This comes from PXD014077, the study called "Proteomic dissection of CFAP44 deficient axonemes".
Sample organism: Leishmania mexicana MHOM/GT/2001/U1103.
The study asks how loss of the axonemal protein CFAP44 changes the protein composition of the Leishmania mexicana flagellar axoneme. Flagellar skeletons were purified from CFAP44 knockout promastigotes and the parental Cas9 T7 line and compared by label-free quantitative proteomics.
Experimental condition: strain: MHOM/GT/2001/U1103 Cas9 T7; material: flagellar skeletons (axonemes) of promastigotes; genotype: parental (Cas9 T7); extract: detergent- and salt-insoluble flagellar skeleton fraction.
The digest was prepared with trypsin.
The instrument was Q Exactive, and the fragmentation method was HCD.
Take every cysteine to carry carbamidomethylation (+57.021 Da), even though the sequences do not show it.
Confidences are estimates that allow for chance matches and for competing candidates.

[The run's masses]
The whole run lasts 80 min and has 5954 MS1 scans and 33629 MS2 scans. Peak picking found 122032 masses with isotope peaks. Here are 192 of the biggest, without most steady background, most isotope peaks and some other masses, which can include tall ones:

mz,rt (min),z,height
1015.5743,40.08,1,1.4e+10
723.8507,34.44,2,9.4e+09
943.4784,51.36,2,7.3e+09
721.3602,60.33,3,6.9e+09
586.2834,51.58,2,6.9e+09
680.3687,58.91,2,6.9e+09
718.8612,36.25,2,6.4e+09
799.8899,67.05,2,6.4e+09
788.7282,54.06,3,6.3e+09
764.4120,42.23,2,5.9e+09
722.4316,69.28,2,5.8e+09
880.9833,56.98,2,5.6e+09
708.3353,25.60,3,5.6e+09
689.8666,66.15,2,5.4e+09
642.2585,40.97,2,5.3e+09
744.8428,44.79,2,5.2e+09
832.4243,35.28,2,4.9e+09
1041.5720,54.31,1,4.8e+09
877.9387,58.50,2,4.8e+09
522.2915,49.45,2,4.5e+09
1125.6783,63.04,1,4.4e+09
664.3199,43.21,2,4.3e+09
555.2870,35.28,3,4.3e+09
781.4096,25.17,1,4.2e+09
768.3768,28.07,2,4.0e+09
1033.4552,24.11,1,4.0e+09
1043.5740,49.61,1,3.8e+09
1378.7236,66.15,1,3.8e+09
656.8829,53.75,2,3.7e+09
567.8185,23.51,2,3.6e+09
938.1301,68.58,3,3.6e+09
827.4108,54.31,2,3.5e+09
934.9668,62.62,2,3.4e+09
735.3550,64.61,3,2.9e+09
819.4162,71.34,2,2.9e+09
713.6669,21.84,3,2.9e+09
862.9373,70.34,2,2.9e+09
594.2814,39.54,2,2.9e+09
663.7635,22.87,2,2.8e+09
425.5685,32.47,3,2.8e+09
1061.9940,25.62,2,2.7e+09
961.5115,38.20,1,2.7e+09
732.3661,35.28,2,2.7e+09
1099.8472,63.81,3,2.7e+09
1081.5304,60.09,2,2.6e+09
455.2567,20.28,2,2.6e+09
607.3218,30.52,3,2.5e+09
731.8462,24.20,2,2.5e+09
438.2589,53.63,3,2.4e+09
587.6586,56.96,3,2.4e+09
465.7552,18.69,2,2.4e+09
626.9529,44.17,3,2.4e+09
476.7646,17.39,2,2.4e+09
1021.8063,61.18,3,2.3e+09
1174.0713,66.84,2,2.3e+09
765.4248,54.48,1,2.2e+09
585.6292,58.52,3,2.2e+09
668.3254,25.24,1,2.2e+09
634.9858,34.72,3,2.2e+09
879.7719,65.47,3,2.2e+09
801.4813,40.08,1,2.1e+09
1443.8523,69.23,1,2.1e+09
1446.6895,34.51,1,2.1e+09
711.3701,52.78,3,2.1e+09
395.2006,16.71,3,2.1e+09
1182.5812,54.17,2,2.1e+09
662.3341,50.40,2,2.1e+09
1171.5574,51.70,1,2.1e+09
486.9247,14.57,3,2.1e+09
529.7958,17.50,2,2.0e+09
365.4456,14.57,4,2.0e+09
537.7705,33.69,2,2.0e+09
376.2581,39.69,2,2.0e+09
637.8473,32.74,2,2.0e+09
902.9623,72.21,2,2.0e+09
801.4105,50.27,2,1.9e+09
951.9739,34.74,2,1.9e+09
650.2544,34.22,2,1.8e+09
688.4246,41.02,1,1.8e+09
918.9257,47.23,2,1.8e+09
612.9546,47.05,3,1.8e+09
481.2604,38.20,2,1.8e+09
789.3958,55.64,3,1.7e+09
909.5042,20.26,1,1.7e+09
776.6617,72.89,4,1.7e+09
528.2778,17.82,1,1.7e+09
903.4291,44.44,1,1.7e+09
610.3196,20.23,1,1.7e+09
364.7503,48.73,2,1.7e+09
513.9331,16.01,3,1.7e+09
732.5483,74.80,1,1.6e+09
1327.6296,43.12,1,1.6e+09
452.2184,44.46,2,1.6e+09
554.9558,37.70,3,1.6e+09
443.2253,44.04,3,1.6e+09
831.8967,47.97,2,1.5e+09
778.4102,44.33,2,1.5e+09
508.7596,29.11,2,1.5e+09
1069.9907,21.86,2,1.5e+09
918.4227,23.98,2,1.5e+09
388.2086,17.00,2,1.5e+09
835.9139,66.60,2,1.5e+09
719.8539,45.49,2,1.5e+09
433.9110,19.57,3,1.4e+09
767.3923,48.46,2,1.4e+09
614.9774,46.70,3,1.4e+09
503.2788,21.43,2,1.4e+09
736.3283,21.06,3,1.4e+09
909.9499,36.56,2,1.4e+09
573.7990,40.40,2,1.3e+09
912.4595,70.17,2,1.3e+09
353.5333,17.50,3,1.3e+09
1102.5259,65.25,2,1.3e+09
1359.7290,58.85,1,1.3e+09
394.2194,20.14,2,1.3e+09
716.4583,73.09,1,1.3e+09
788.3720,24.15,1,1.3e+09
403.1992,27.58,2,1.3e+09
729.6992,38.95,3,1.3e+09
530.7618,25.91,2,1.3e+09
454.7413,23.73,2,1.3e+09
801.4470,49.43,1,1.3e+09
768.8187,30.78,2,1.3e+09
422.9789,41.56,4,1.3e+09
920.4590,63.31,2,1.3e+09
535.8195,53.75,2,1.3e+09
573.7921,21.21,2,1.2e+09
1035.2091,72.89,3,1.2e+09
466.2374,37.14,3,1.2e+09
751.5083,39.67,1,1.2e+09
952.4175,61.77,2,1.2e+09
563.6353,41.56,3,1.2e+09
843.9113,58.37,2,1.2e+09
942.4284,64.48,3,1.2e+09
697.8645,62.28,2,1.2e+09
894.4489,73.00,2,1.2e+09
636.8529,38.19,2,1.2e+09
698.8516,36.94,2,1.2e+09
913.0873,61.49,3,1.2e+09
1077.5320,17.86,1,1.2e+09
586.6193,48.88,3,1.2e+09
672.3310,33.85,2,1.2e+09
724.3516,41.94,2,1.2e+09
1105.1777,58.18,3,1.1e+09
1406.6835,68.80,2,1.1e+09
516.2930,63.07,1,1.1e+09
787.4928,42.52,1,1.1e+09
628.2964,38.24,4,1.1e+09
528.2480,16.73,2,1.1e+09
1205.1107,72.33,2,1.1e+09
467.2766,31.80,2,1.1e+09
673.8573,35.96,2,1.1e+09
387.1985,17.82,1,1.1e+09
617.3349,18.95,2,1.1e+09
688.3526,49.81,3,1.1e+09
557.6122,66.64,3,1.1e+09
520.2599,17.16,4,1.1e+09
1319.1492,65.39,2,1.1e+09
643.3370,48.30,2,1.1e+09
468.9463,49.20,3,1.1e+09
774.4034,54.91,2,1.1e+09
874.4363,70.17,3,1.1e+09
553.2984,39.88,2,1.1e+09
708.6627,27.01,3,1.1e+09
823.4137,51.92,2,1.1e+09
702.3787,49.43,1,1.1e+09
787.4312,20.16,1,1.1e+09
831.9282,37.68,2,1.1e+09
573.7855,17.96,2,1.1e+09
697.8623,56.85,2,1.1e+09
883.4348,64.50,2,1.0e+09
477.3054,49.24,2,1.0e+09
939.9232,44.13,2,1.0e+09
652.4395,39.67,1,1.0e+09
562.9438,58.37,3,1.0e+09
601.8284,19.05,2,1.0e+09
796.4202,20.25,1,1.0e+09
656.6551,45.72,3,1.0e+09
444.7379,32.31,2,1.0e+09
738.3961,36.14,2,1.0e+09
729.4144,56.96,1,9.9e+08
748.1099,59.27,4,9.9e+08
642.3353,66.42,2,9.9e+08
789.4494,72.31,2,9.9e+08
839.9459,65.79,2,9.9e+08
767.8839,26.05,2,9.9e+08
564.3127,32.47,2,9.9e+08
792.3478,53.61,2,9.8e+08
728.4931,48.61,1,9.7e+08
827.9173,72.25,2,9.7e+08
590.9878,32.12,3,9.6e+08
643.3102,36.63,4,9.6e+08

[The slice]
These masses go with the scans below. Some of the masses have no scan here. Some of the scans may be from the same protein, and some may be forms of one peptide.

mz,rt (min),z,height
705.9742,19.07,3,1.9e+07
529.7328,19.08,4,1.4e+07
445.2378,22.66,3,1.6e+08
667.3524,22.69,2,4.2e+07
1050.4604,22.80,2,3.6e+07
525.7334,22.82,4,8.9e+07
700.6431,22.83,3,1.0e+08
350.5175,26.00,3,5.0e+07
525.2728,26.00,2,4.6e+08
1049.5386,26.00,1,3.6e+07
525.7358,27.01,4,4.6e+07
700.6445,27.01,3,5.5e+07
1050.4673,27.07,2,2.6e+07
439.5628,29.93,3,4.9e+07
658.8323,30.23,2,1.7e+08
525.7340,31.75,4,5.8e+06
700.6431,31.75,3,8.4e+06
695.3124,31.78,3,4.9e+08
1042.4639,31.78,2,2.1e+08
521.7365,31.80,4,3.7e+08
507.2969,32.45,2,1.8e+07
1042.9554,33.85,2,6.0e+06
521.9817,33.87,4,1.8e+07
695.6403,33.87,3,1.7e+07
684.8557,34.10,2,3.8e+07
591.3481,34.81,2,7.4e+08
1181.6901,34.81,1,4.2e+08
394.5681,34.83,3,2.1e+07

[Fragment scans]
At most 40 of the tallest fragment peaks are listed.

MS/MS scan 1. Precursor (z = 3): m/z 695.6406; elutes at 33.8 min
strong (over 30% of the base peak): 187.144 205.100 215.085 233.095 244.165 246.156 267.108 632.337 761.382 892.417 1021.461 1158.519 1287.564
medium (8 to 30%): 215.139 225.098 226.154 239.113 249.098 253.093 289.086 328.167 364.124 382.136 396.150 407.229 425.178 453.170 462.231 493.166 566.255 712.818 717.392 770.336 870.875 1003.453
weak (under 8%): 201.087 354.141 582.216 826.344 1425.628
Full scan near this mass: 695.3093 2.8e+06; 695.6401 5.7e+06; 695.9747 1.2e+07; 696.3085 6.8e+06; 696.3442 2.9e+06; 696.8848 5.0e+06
Putative IDs: {"MTIAEN[Deamidated]HEHEMEGLSEAR": "good, 85%", "MTIAENHEHEMEGLSEAR via the M+1 peak": "speculative, 10%"}
The 1 Da shift has two readings: isotope or deamidation.
Fragment assignments under the best match: int TI-CO at 187.144 | int AE at 201.087 | a2+ at 205.100 | b2-H2O+ at 215.085 | int TI at 215.139 | int N[Deamidated]H-CO at 225.098 | b2+ at 233.095 | int HE-CO at 239.113 | y2+ at 246.156 | int HE-H2O at 249.098 | int N[Deamidated]H at 253.093 | int HE at 267.108 | b3-H2O+ at 328.167 | int EN[Deamidated]H-H2O at 364.124 | int EN[Deamidated]H at 382.136 | int EHE at 396.150 | int AEN[Deamidated]H at 453.170 | y4+ at 462.231 | y6+ at 632.337 | y12++ at 712.818 | y7+ at 761.382 | y13++ at 770.336 | y14-NH3++ at 826.344 | y8+ at 892.417 | y9-H2O+ at 1003.453 | y9+ at 1021.461 | y10+ at 1158.519 | y11+ at 1287.564

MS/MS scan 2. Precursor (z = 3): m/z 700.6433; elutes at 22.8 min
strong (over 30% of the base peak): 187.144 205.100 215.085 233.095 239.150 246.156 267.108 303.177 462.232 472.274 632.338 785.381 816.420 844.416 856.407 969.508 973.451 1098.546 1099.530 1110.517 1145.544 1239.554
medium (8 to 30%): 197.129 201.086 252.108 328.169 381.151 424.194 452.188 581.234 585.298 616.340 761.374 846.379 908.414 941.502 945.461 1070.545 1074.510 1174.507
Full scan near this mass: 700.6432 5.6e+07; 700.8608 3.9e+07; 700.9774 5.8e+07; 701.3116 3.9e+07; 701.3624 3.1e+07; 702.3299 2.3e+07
Compared with scan 1, this peptide measures about 15.01 Da heavier. The peaks in common include scan 1's b2+, y2+, y4+, y6+ and y7+.
Putative IDs: {"MTIAENHEHEM[Oxidation]EGLSEAR": "good, 90%"}
Fragment assignments: a2+ at 205.100 | b2-H2O+ at 215.085 | b2+ at 233.095 | y2+ at 246.156 | b3-H2O+ at 328.169 | int ENH at 381.151 | int AENH at 452.188 | y4+ at 462.232 | y6+ at 632.338 | y7+ at 761.374 | y8-CH4SO+ at 844.416 | y8+ at 908.414 | y10-CH4SO+ at 1110.517 | y10+ at 1174.507 | y11-CH4SO+ at 1239.554
Likely also present: VRAEEAEALEQR (2+, m/z 700.86): y2+ at 303.177 | b5+ at 585.298 | y5+ at 616.340 | b7+ at 785.381 | y7+ at 816.420 | y8+ at 945.461 | y9+ at 1074.510 | b10+ at 1098.546 | y10+ at 1145.544

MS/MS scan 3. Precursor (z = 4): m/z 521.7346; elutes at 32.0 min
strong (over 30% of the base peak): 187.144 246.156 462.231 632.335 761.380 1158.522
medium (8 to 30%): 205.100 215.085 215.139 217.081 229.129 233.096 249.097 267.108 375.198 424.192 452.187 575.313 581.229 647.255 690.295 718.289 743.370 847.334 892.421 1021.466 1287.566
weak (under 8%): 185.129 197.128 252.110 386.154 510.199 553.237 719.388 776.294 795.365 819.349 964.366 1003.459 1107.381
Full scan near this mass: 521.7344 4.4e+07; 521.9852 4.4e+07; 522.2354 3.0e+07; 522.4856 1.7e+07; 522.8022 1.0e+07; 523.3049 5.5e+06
Compared with scan 1, the neutral mass is about 0.99 Da lighter. Recurring here: that scan's y2+, y4+, y6+, y7+, y8+, y9+, y10+ and y11+.
Putative IDs: {"MTIAENHEHEMEGLSEAR": "firm, 99%"}
Fragment assignments: int IA at 185.129 | int TI-CO at 187.144 | int TI-H2O at 197.128 | a2+ at 205.100 | b2-H2O+ at 215.085 | int TI at 215.139 | int SE at 217.081 | y2-NH3+ at 229.129 | b2+ at 233.096 | y2+ at 246.156 | int HE-H2O at 249.097 | int NH at 252.110 | int HE at 267.108 | y3+ at 375.198 | int AENH at 452.187 | y4+ at 462.231 | y5+ at 575.313 | y6+ at 632.335 | b12-NH3++ at 718.289 | y7-H2O+ at 743.370 | y7+ at 761.380 | y8+ at 892.421 | y9-H2O+ at 1003.459 | y9+ at 1021.466 | y10+ at 1158.522 | y11+ at 1287.566

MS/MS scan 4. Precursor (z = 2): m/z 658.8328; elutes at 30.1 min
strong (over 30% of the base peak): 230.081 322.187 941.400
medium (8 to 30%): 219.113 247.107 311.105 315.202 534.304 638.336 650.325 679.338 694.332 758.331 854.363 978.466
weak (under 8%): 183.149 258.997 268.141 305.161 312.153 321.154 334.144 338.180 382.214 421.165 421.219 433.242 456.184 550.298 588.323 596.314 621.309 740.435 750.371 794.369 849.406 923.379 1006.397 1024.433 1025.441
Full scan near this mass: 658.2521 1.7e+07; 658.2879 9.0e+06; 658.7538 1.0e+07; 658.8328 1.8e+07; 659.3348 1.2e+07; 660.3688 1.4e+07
Putative IDs: {"[Gln->pyro-Glu]-QRRVDEVEFR": "good, 90%"}
Fragment assignments: b2+ at 268.141 | y2-NH3+ at 305.161 | y2+ at 322.187 | y4+ at 550.298 | b5-NH3+ at 621.309 | b5+ at 638.336 | prec-NH3++ at 650.325 | y5+ at 679.338 | y6+ at 794.369 | b8-NH3+ at 978.466

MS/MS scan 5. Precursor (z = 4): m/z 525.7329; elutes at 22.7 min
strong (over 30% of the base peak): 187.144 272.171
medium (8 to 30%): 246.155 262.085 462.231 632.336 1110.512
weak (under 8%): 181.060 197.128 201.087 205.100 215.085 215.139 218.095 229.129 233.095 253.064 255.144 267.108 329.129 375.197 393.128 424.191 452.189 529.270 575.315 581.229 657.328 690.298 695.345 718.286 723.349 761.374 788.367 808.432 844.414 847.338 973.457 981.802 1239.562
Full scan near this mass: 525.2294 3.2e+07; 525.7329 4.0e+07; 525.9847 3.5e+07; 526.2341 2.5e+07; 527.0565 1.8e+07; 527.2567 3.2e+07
Same neutral mass as scan 2, at another charge and at about the same time. Shared peaks include scan 2's b2+, y2+, y4+, y6+ and y7+.
Putative IDs: {"MTIAENHEHEM[Oxidation]EGLSEAR": "good, 90%"}
Fragment assignments: a2+ at 205.100 | b2-H2O+ at 215.085 | y2-NH3+ at 229.129 | b2+ at 233.095 | y2+ at 246.155 | y3+ at 375.197 | int AENH at 452.189 | y4+ at 462.231 | y5+ at 575.315 | y6+ at 632.336 | y7+ at 761.374 | y8-CH4SO+ at 844.414 | y9-CH4SO+ at 973.457 | y10-CH4SO+ at 1110.512 | y11-CH4SO+ at 1239.562

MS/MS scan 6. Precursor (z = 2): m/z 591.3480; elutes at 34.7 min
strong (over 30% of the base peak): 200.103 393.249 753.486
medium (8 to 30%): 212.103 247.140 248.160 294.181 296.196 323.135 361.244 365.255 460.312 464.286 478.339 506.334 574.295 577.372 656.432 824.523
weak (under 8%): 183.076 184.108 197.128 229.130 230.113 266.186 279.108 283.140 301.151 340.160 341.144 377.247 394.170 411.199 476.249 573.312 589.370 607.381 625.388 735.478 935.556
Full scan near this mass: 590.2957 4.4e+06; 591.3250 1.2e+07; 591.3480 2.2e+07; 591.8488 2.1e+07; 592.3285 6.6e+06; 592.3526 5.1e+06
Putative IDs: {"GTAQAPPVVLTK": "firm, 99%"}
Fragment assignments: int PV at 197.128 | int AQ at 200.103 | b3-H2O+ at 212.103 | b3+ at 230.113 | y2+ at 248.160 | int TAQ-H2O at 283.140 | int PPV at 294.181 | int PVV at 296.196 | int TAQ at 301.151 | b4-H2O+ at 340.160 | b4-NH3+ at 341.144 | y3+ at 361.244 | y7++ at 377.247 | int PPVV at 393.249 | b5-H2O+ at 411.199 | y4+ at 460.312 | int PPVVL at 506.334 | int PPVVLT at 607.381 | y6+ at 656.432 | y7-H2O+ at 735.478 | y7+ at 753.486 | y8+ at 824.523 | y9-NH3+ at 935.556

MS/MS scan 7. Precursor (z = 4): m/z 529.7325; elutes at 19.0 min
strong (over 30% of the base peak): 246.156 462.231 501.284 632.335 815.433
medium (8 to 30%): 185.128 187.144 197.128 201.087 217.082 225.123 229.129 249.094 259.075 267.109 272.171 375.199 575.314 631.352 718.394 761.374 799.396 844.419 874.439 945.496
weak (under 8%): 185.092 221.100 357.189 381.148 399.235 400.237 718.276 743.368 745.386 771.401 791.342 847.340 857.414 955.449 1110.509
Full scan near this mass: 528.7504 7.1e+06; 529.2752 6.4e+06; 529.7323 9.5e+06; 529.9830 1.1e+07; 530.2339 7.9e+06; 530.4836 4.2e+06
Relative to scan 2, the neutral mass is about 15.99 Da heavier. The peaks in common include scan 2's y2+, y4+, y6+ and y7+.
Putative IDs: {"M[Oxidation]TIAENHEHEM[Oxidation]EGLSEAR": "good, 90%"}
Fragment assignments: b2-CH4SO+ at 185.092 | int IA at 185.128 | int AE at 201.087 | int SE at 217.082 | y2-NH3+ at 229.129 | y2+ at 246.156 | int HE at 267.109 | y3-H2O+ at 357.189 | y3+ at 375.199 | y4+ at 462.231 | y5+ at 575.314 | y6+ at 632.335 | y7-H2O+ at 743.368 | y7+ at 761.374 | y8-CH4SO+ at 844.419 | y10-CH4SO+ at 1110.509

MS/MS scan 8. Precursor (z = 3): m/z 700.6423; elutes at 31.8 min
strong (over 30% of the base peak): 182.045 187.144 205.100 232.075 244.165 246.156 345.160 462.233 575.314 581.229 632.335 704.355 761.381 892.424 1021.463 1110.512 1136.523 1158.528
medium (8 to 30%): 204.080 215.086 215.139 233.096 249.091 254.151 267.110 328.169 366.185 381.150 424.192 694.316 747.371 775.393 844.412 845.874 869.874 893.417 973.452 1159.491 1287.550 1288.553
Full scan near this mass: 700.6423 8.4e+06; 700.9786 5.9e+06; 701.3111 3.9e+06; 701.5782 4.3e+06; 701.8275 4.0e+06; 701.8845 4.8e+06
Same neutral mass as scan 5, at another charge, but 9 min later. A modification may sit on another residue here, which would move the fragments between the two sites. Shared peaks include that scan's y2+, y4+, y5+, y6+ and y7+.
Putative IDs: {"M[Oxidation]TIAENHEHEMEGLSEAR": "firm, 98%"}
Fragment assignments: int TI-CO at 187.144 | int TI at 215.139 | y2+ at 246.156 | b2+ at 249.091 | int HE at 267.110 | int ENH at 381.150 | y4+ at 462.233 | y5+ at 575.314 | y6+ at 632.335 | y7+ at 761.381 | y15++ at 869.874 | y8+ at 892.424 | y9+ at 1021.463 | y10+ at 1158.528 | y11+ at 1287.550 | y11+ M+1 at 1288.553

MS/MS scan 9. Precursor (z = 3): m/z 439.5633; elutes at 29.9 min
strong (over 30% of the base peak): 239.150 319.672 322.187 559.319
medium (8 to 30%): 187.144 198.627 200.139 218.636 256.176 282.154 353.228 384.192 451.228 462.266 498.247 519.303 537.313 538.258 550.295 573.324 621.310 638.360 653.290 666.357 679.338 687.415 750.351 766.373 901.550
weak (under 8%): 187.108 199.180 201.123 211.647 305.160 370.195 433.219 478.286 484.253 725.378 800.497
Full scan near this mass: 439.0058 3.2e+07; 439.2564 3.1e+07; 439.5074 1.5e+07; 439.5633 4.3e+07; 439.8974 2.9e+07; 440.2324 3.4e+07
The same neutral mass as scan 4, at another charge and at about the same time. Recurring here: scan 4's y2+, y4+ and y5+.
Putative IDs: {"[Gln->pyro-Glu]-QRRVDEVEFR": "good, 90%"}
Fragment assignments: y2-NH3+ at 305.160 | b5++ at 319.672 | y2+ at 322.187 | b6++ at 384.192 | y3-H2O+ at 433.219 | y3+ at 451.228 | b8++ at 498.247 | y4+ at 550.295 | b5-NH3+ at 621.310 | y5+ at 679.338 | b6-NH3+ at 750.351
Likely also present: VRPPSESVTLKPSVTR (4+, m/z 439.01): b2+ at 256.176 | b3+ at 353.228 | y4+ at 462.266 | b5+ at 537.313 | y5+ at 559.319 | b6+ at 666.357 | y6+ at 687.415 | y7+ at 800.497 | y8+ at 901.550

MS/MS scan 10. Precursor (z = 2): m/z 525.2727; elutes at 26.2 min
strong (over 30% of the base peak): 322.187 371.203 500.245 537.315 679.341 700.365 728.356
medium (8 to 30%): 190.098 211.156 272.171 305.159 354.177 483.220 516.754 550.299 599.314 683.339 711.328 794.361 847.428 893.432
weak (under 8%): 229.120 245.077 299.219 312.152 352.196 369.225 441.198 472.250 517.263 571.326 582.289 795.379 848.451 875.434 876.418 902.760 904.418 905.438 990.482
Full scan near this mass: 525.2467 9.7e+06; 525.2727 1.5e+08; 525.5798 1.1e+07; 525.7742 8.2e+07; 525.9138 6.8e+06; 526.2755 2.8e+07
Relative to scan 4, this peptide measures about 267.12 Da lighter. Recurring here: that scan's y2+, y4+, y5+ and y6+.
Putative IDs: {"RVDEVEFR": "firm, 99%"}
Fragment assignments: int DE at 245.077 | y2-NH3+ at 305.159 | y2+ at 322.187 | b3-NH3+ at 354.177 | b3+ at 371.203 | a4+ at 472.250 | b4-NH3+ at 483.220 | b4+ at 500.245 | prec-NH3++ at 516.754 | y4+ at 550.299 | b5-NH3+ at 582.289 | b5+ at 599.314 | y5+ at 679.341 | a6+ at 700.365 | b6-NH3+ at 711.328 | b6+ at 728.356 | y6+ at 794.361 | a7+ at 847.428 | b7+ at 875.434 | y7-NH3+ at 876.418 | y7+ at 893.432

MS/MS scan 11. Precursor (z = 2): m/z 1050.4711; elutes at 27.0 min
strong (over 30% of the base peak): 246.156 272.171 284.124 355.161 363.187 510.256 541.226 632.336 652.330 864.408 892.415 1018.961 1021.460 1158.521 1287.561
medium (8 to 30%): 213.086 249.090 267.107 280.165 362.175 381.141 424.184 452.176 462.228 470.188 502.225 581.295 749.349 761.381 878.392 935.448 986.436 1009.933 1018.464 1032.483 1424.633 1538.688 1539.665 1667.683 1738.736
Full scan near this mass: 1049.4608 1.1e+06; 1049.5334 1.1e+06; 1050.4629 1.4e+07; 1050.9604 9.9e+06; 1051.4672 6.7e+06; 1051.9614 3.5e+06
Same neutral mass as scan 2, at another charge, but 4 min later. A modification may sit on another residue here, which would move the fragments between the two sites. Recurring here: scan 2's y2+, y4+, y6+ and y7+.
Putative IDs: {"M[Oxidation]TIAENHEHEMEGLSEAR": "good, 90%"}
Fragment assignments: y2+ at 246.156 | b2+ at 249.090 | int HE at 267.107 | b3+ at 362.175 | y4+ at 462.228 | y9-H2O++ at 502.225 | y6+ at 632.336 | y7+ at 761.381 | y8+ at 892.415 | prec-CH4SO++ at 1018.464 | prec-CH4SO++ M+1 at 1018.961 | y9+ at 1021.460 | y10+ at 1158.521 | y11+ at 1287.561 | y12+ at 1424.633 | y13+ at 1538.688 | y14+ at 1667.683 | y15+ at 1738.736

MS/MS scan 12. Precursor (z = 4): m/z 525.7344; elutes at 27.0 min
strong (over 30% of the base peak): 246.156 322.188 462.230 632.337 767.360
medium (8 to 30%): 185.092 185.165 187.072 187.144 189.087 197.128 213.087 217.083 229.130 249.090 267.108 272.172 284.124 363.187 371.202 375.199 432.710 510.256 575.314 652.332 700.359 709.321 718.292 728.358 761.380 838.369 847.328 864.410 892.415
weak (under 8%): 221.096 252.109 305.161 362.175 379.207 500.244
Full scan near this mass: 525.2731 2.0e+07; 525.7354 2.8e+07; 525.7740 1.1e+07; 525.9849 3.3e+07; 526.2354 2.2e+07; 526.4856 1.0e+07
Same neutral mass as scan 2, at another charge, but 4 min later. A modification may sit on another residue here, which would move the fragments between the two sites. Shared peaks include that scan's y2+, y4+, y6+ and y7+.
Putative IDs: {"M[Oxidation]TIAENHEHEMEGLSEAR": "firm, 99%"}
Fragment assignments: b2-CH4SO+ at 185.092 | int SE-CO at 189.087 | int SE at 217.083 | a2+ at 221.096 | y2-NH3+ at 229.130 | y2+ at 246.156 | b2+ at 249.090 | int NH at 252.109 | int HE at 267.108 | b3+ at 362.175 | y3+ at 375.199 | y4+ at 462.230 | y5+ at 575.314 | y6+ at 632.337 | y7+ at 761.380 | y8+ at 892.415
Likely also present: DAPDAAFSEK (2+, m/z 525.74): b2+ at 187.072 | b3+ at 284.124 | y3+ at 363.187 | y4+ at 510.256 | y6+ at 652.332 | y7+ at 767.360 | y8+ at 864.410

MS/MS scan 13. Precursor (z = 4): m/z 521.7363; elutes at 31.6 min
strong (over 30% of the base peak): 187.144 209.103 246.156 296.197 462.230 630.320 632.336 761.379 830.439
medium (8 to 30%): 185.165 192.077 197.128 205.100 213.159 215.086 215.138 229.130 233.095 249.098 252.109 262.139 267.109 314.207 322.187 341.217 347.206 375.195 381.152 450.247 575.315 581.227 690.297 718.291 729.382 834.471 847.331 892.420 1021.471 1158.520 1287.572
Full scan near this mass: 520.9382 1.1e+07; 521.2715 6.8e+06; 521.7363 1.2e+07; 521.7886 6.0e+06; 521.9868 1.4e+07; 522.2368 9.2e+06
Same precursor as scan 3 and at about the same time. Recurring here: that scan's y4+, y5+, y6+, y7+, y8+, y9+, y10+ and y11+.
Putative IDs: {"MTIAENHEHEMEGLSEAR": "firm, 99%"}
Fragment assignments: int TI-CO at 187.144 | int TI-H2O at 197.128 | a2+ at 205.100 | b2-H2O+ at 215.086 | int TI at 215.138 | y2-NH3+ at 229.130 | b2+ at 233.095 | y2+ at 246.156 | int HE-H2O at 249.098 | int NH at 252.109 | int HE at 267.109 | y3+ at 375.195 | int ENH at 381.152 | y4+ at 462.230 | y5+ at 575.315 | y6+ at 632.336 | b12-NH3++ at 718.291 | y7+ at 761.379 | y8+ at 892.420 | y9+ at 1021.471 | y10+ at 1158.520 | y11+ at 1287.572

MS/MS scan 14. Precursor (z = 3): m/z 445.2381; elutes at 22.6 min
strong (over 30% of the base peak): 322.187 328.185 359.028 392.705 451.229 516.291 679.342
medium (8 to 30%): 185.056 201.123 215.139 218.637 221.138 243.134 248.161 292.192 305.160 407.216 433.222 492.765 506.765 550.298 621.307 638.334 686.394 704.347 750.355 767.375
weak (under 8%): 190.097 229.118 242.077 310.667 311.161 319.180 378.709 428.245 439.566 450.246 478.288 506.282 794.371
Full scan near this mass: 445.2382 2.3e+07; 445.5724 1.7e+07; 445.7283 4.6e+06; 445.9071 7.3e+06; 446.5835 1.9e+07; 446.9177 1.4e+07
Relative to scan 9, the neutral mass is about 17.02 Da heavier. Recurring here: that scan's y2+, y3+, y4+ and y5+. Shifted by that mass, divided by the ion's charge: scan 9's b5++ to 328.185, b6++ to 392.705, b8++ to 506.765.
Putative IDs: {"QRRVDEVEFR": "firm, 99%"}
Fragment assignments: int EV-CO at 201.123 | b3++ at 221.138 | int EV at 229.118 | y2-NH3+ at 305.160 | b5-H2O++ at 319.180 | y2+ at 322.187 | b5++ at 328.185 | b6++ at 392.705 | y3-H2O+ at 433.222 | prec-NH3+++ at 439.566 | y3+ at 451.229 | b8++ at 506.765 | y4+ at 550.298 | b5-NH3+ at 638.334 | y5+ at 679.342 | b6-NH3+ at 767.375 | y6+ at 794.371

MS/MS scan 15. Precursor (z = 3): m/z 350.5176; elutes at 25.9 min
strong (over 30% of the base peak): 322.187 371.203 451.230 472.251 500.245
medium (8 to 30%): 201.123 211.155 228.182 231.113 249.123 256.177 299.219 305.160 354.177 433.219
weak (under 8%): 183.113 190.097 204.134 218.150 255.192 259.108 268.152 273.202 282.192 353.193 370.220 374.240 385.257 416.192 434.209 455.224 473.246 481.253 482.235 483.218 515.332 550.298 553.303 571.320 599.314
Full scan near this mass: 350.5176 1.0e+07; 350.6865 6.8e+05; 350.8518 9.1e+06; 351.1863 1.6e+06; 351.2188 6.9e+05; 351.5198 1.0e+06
Same neutral mass as scan 10, at another charge and at about the same time. Shared peaks include scan 10's b3+, b4+, b5+, y2+ and y4+.
Putative IDs: {"RVDEVEFR": "firm, 99%"}
Fragment assignments: a2+ at 228.182 | b2+ at 256.177 | y2-NH3+ at 305.160 | y2+ at 322.187 | b3-H2O+ at 353.193 | b3-NH3+ at 354.177 | b3+ at 371.203 | y3-H2O+ at 433.219 | y3+ at 451.230 | a4+ at 472.251 | b4-H2O+ at 482.235 | b4-NH3+ at 483.218 | b4+ at 500.245 | y4+ at 550.298 | a5+ at 571.320 | b5+ at 599.314

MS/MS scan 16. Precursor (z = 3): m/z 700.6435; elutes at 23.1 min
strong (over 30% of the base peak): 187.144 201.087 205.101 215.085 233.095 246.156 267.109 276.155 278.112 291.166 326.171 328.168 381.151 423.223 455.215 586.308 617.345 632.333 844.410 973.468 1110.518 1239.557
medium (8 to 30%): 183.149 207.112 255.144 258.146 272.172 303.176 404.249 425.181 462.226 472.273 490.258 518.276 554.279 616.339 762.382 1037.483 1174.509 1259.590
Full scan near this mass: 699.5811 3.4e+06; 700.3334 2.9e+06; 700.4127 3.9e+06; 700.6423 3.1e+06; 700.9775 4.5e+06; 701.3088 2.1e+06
The same neutral mass as scan 12, at another charge, but 4 min earlier. A modification may sit on another residue here, which would move the fragments between the two sites. Shared peaks include that scan's y2+, y4+ and y6+.
Putative IDs: {"MTIAENHEHEM[Oxidation]EGLSEAR": "good, 90%"}
Fragment assignments: a2+ at 205.101 | b2-H2O+ at 215.085 | b2+ at 233.095 | y2+ at 246.156 | int GLS at 258.146 | b3-H2O+ at 328.168 | int ENH at 381.151 | y4+ at 462.226 | y6+ at 632.333 | y8-CH4SO+ at 844.410 | y10-CH4SO+ at 1110.518 | y10+ at 1174.509 | y11-CH4SO+ at 1239.557

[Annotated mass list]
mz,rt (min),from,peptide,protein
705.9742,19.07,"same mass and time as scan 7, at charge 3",M[Oxidation]TIAENHEHEM[Oxidation]EGLSEAR,Uncharacterized protein (E9AVQ7)
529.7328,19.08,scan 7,M[Oxidation]TIAENHEHEM[Oxidation]EGLSEAR,Uncharacterized protein (E9AVQ7)
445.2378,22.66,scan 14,QRRVDEVEFR,Uncharacterized protein (E9AVQ7)
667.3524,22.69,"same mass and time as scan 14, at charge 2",QRRVDEVEFR,Uncharacterized protein (E9AVQ7)
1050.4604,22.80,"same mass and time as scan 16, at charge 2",MTIAENHEHEM[Oxidation]EGLSEAR,Uncharacterized protein (E9AVQ7)
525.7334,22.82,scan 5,MTIAENHEHEM[Oxidation]EGLSEAR,Uncharacterized protein (E9AVQ7)
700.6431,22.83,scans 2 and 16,MTIAENHEHEM[Oxidation]EGLSEAR,Uncharacterized protein (E9AVQ7)
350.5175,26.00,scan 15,RVDEVEFR,Uncharacterized protein (E9AVQ7)
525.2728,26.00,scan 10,RVDEVEFR,Uncharacterized protein (E9AVQ7)
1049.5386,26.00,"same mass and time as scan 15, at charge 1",RVDEVEFR,Uncharacterized protein (E9AVQ7)
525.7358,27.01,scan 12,M[Oxidation]TIAENHEHEMEGLSEAR,Uncharacterized protein (E9AVQ7)
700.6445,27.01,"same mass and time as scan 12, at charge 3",M[Oxidation]TIAENHEHEMEGLSEAR,Uncharacterized protein (E9AVQ7)
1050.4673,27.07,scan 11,M[Oxidation]TIAENHEHEMEGLSEAR,Uncharacterized protein (E9AVQ7)
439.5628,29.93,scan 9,[Gln->pyro-Glu]-QRRVDEVEFR,Uncharacterized protein (E9AVQ7)
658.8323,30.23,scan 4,[Gln->pyro-Glu]-QRRVDEVEFR,Uncharacterized protein (E9AVQ7)
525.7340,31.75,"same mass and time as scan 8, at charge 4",M[Oxidation]TIAENHEHEMEGLSEAR,Uncharacterized protein (E9AVQ7)
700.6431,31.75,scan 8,M[Oxidation]TIAENHEHEMEGLSEAR,Uncharacterized protein (E9AVQ7)
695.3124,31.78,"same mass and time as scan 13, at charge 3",MTIAENHEHEMEGLSEAR,Uncharacterized protein (E9AVQ7)
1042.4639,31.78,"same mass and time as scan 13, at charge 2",MTIAENHEHEMEGLSEAR,Uncharacterized protein (E9AVQ7)
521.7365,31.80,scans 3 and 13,MTIAENHEHEMEGLSEAR,Uncharacterized protein (E9AVQ7)
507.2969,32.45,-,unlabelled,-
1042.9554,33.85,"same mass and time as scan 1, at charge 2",MTIAEN[Deamidated]HEHEMEGLSEAR,Uncharacterized protein (E9AVQ7)
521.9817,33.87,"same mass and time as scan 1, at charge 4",MTIAEN[Deamidated]HEHEMEGLSEAR,Uncharacterized protein (E9AVQ7)
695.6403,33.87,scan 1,MTIAEN[Deamidated]HEHEMEGLSEAR,Uncharacterized protein (E9AVQ7)
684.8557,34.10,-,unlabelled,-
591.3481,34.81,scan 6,GTAQAPPVVLTK,Uncharacterized protein (E9AVQ7)
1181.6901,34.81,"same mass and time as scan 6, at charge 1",GTAQAPPVVLTK,Uncharacterized protein (E9AVQ7)
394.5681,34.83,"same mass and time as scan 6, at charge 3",GTAQAPPVVLTK,Uncharacterized protein (E9AVQ7)

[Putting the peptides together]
- Scans 1, 2, 3, 4, 5, 6, 7, 8, 9, 10, 11, 12, 13, 14, 15 and 16: 4 peptides of Uncharacterized protein (LMXM_22_0730, E9AVQ7). These scans cover residues 263-280, 297-308 and 316-325 of its 416 residues.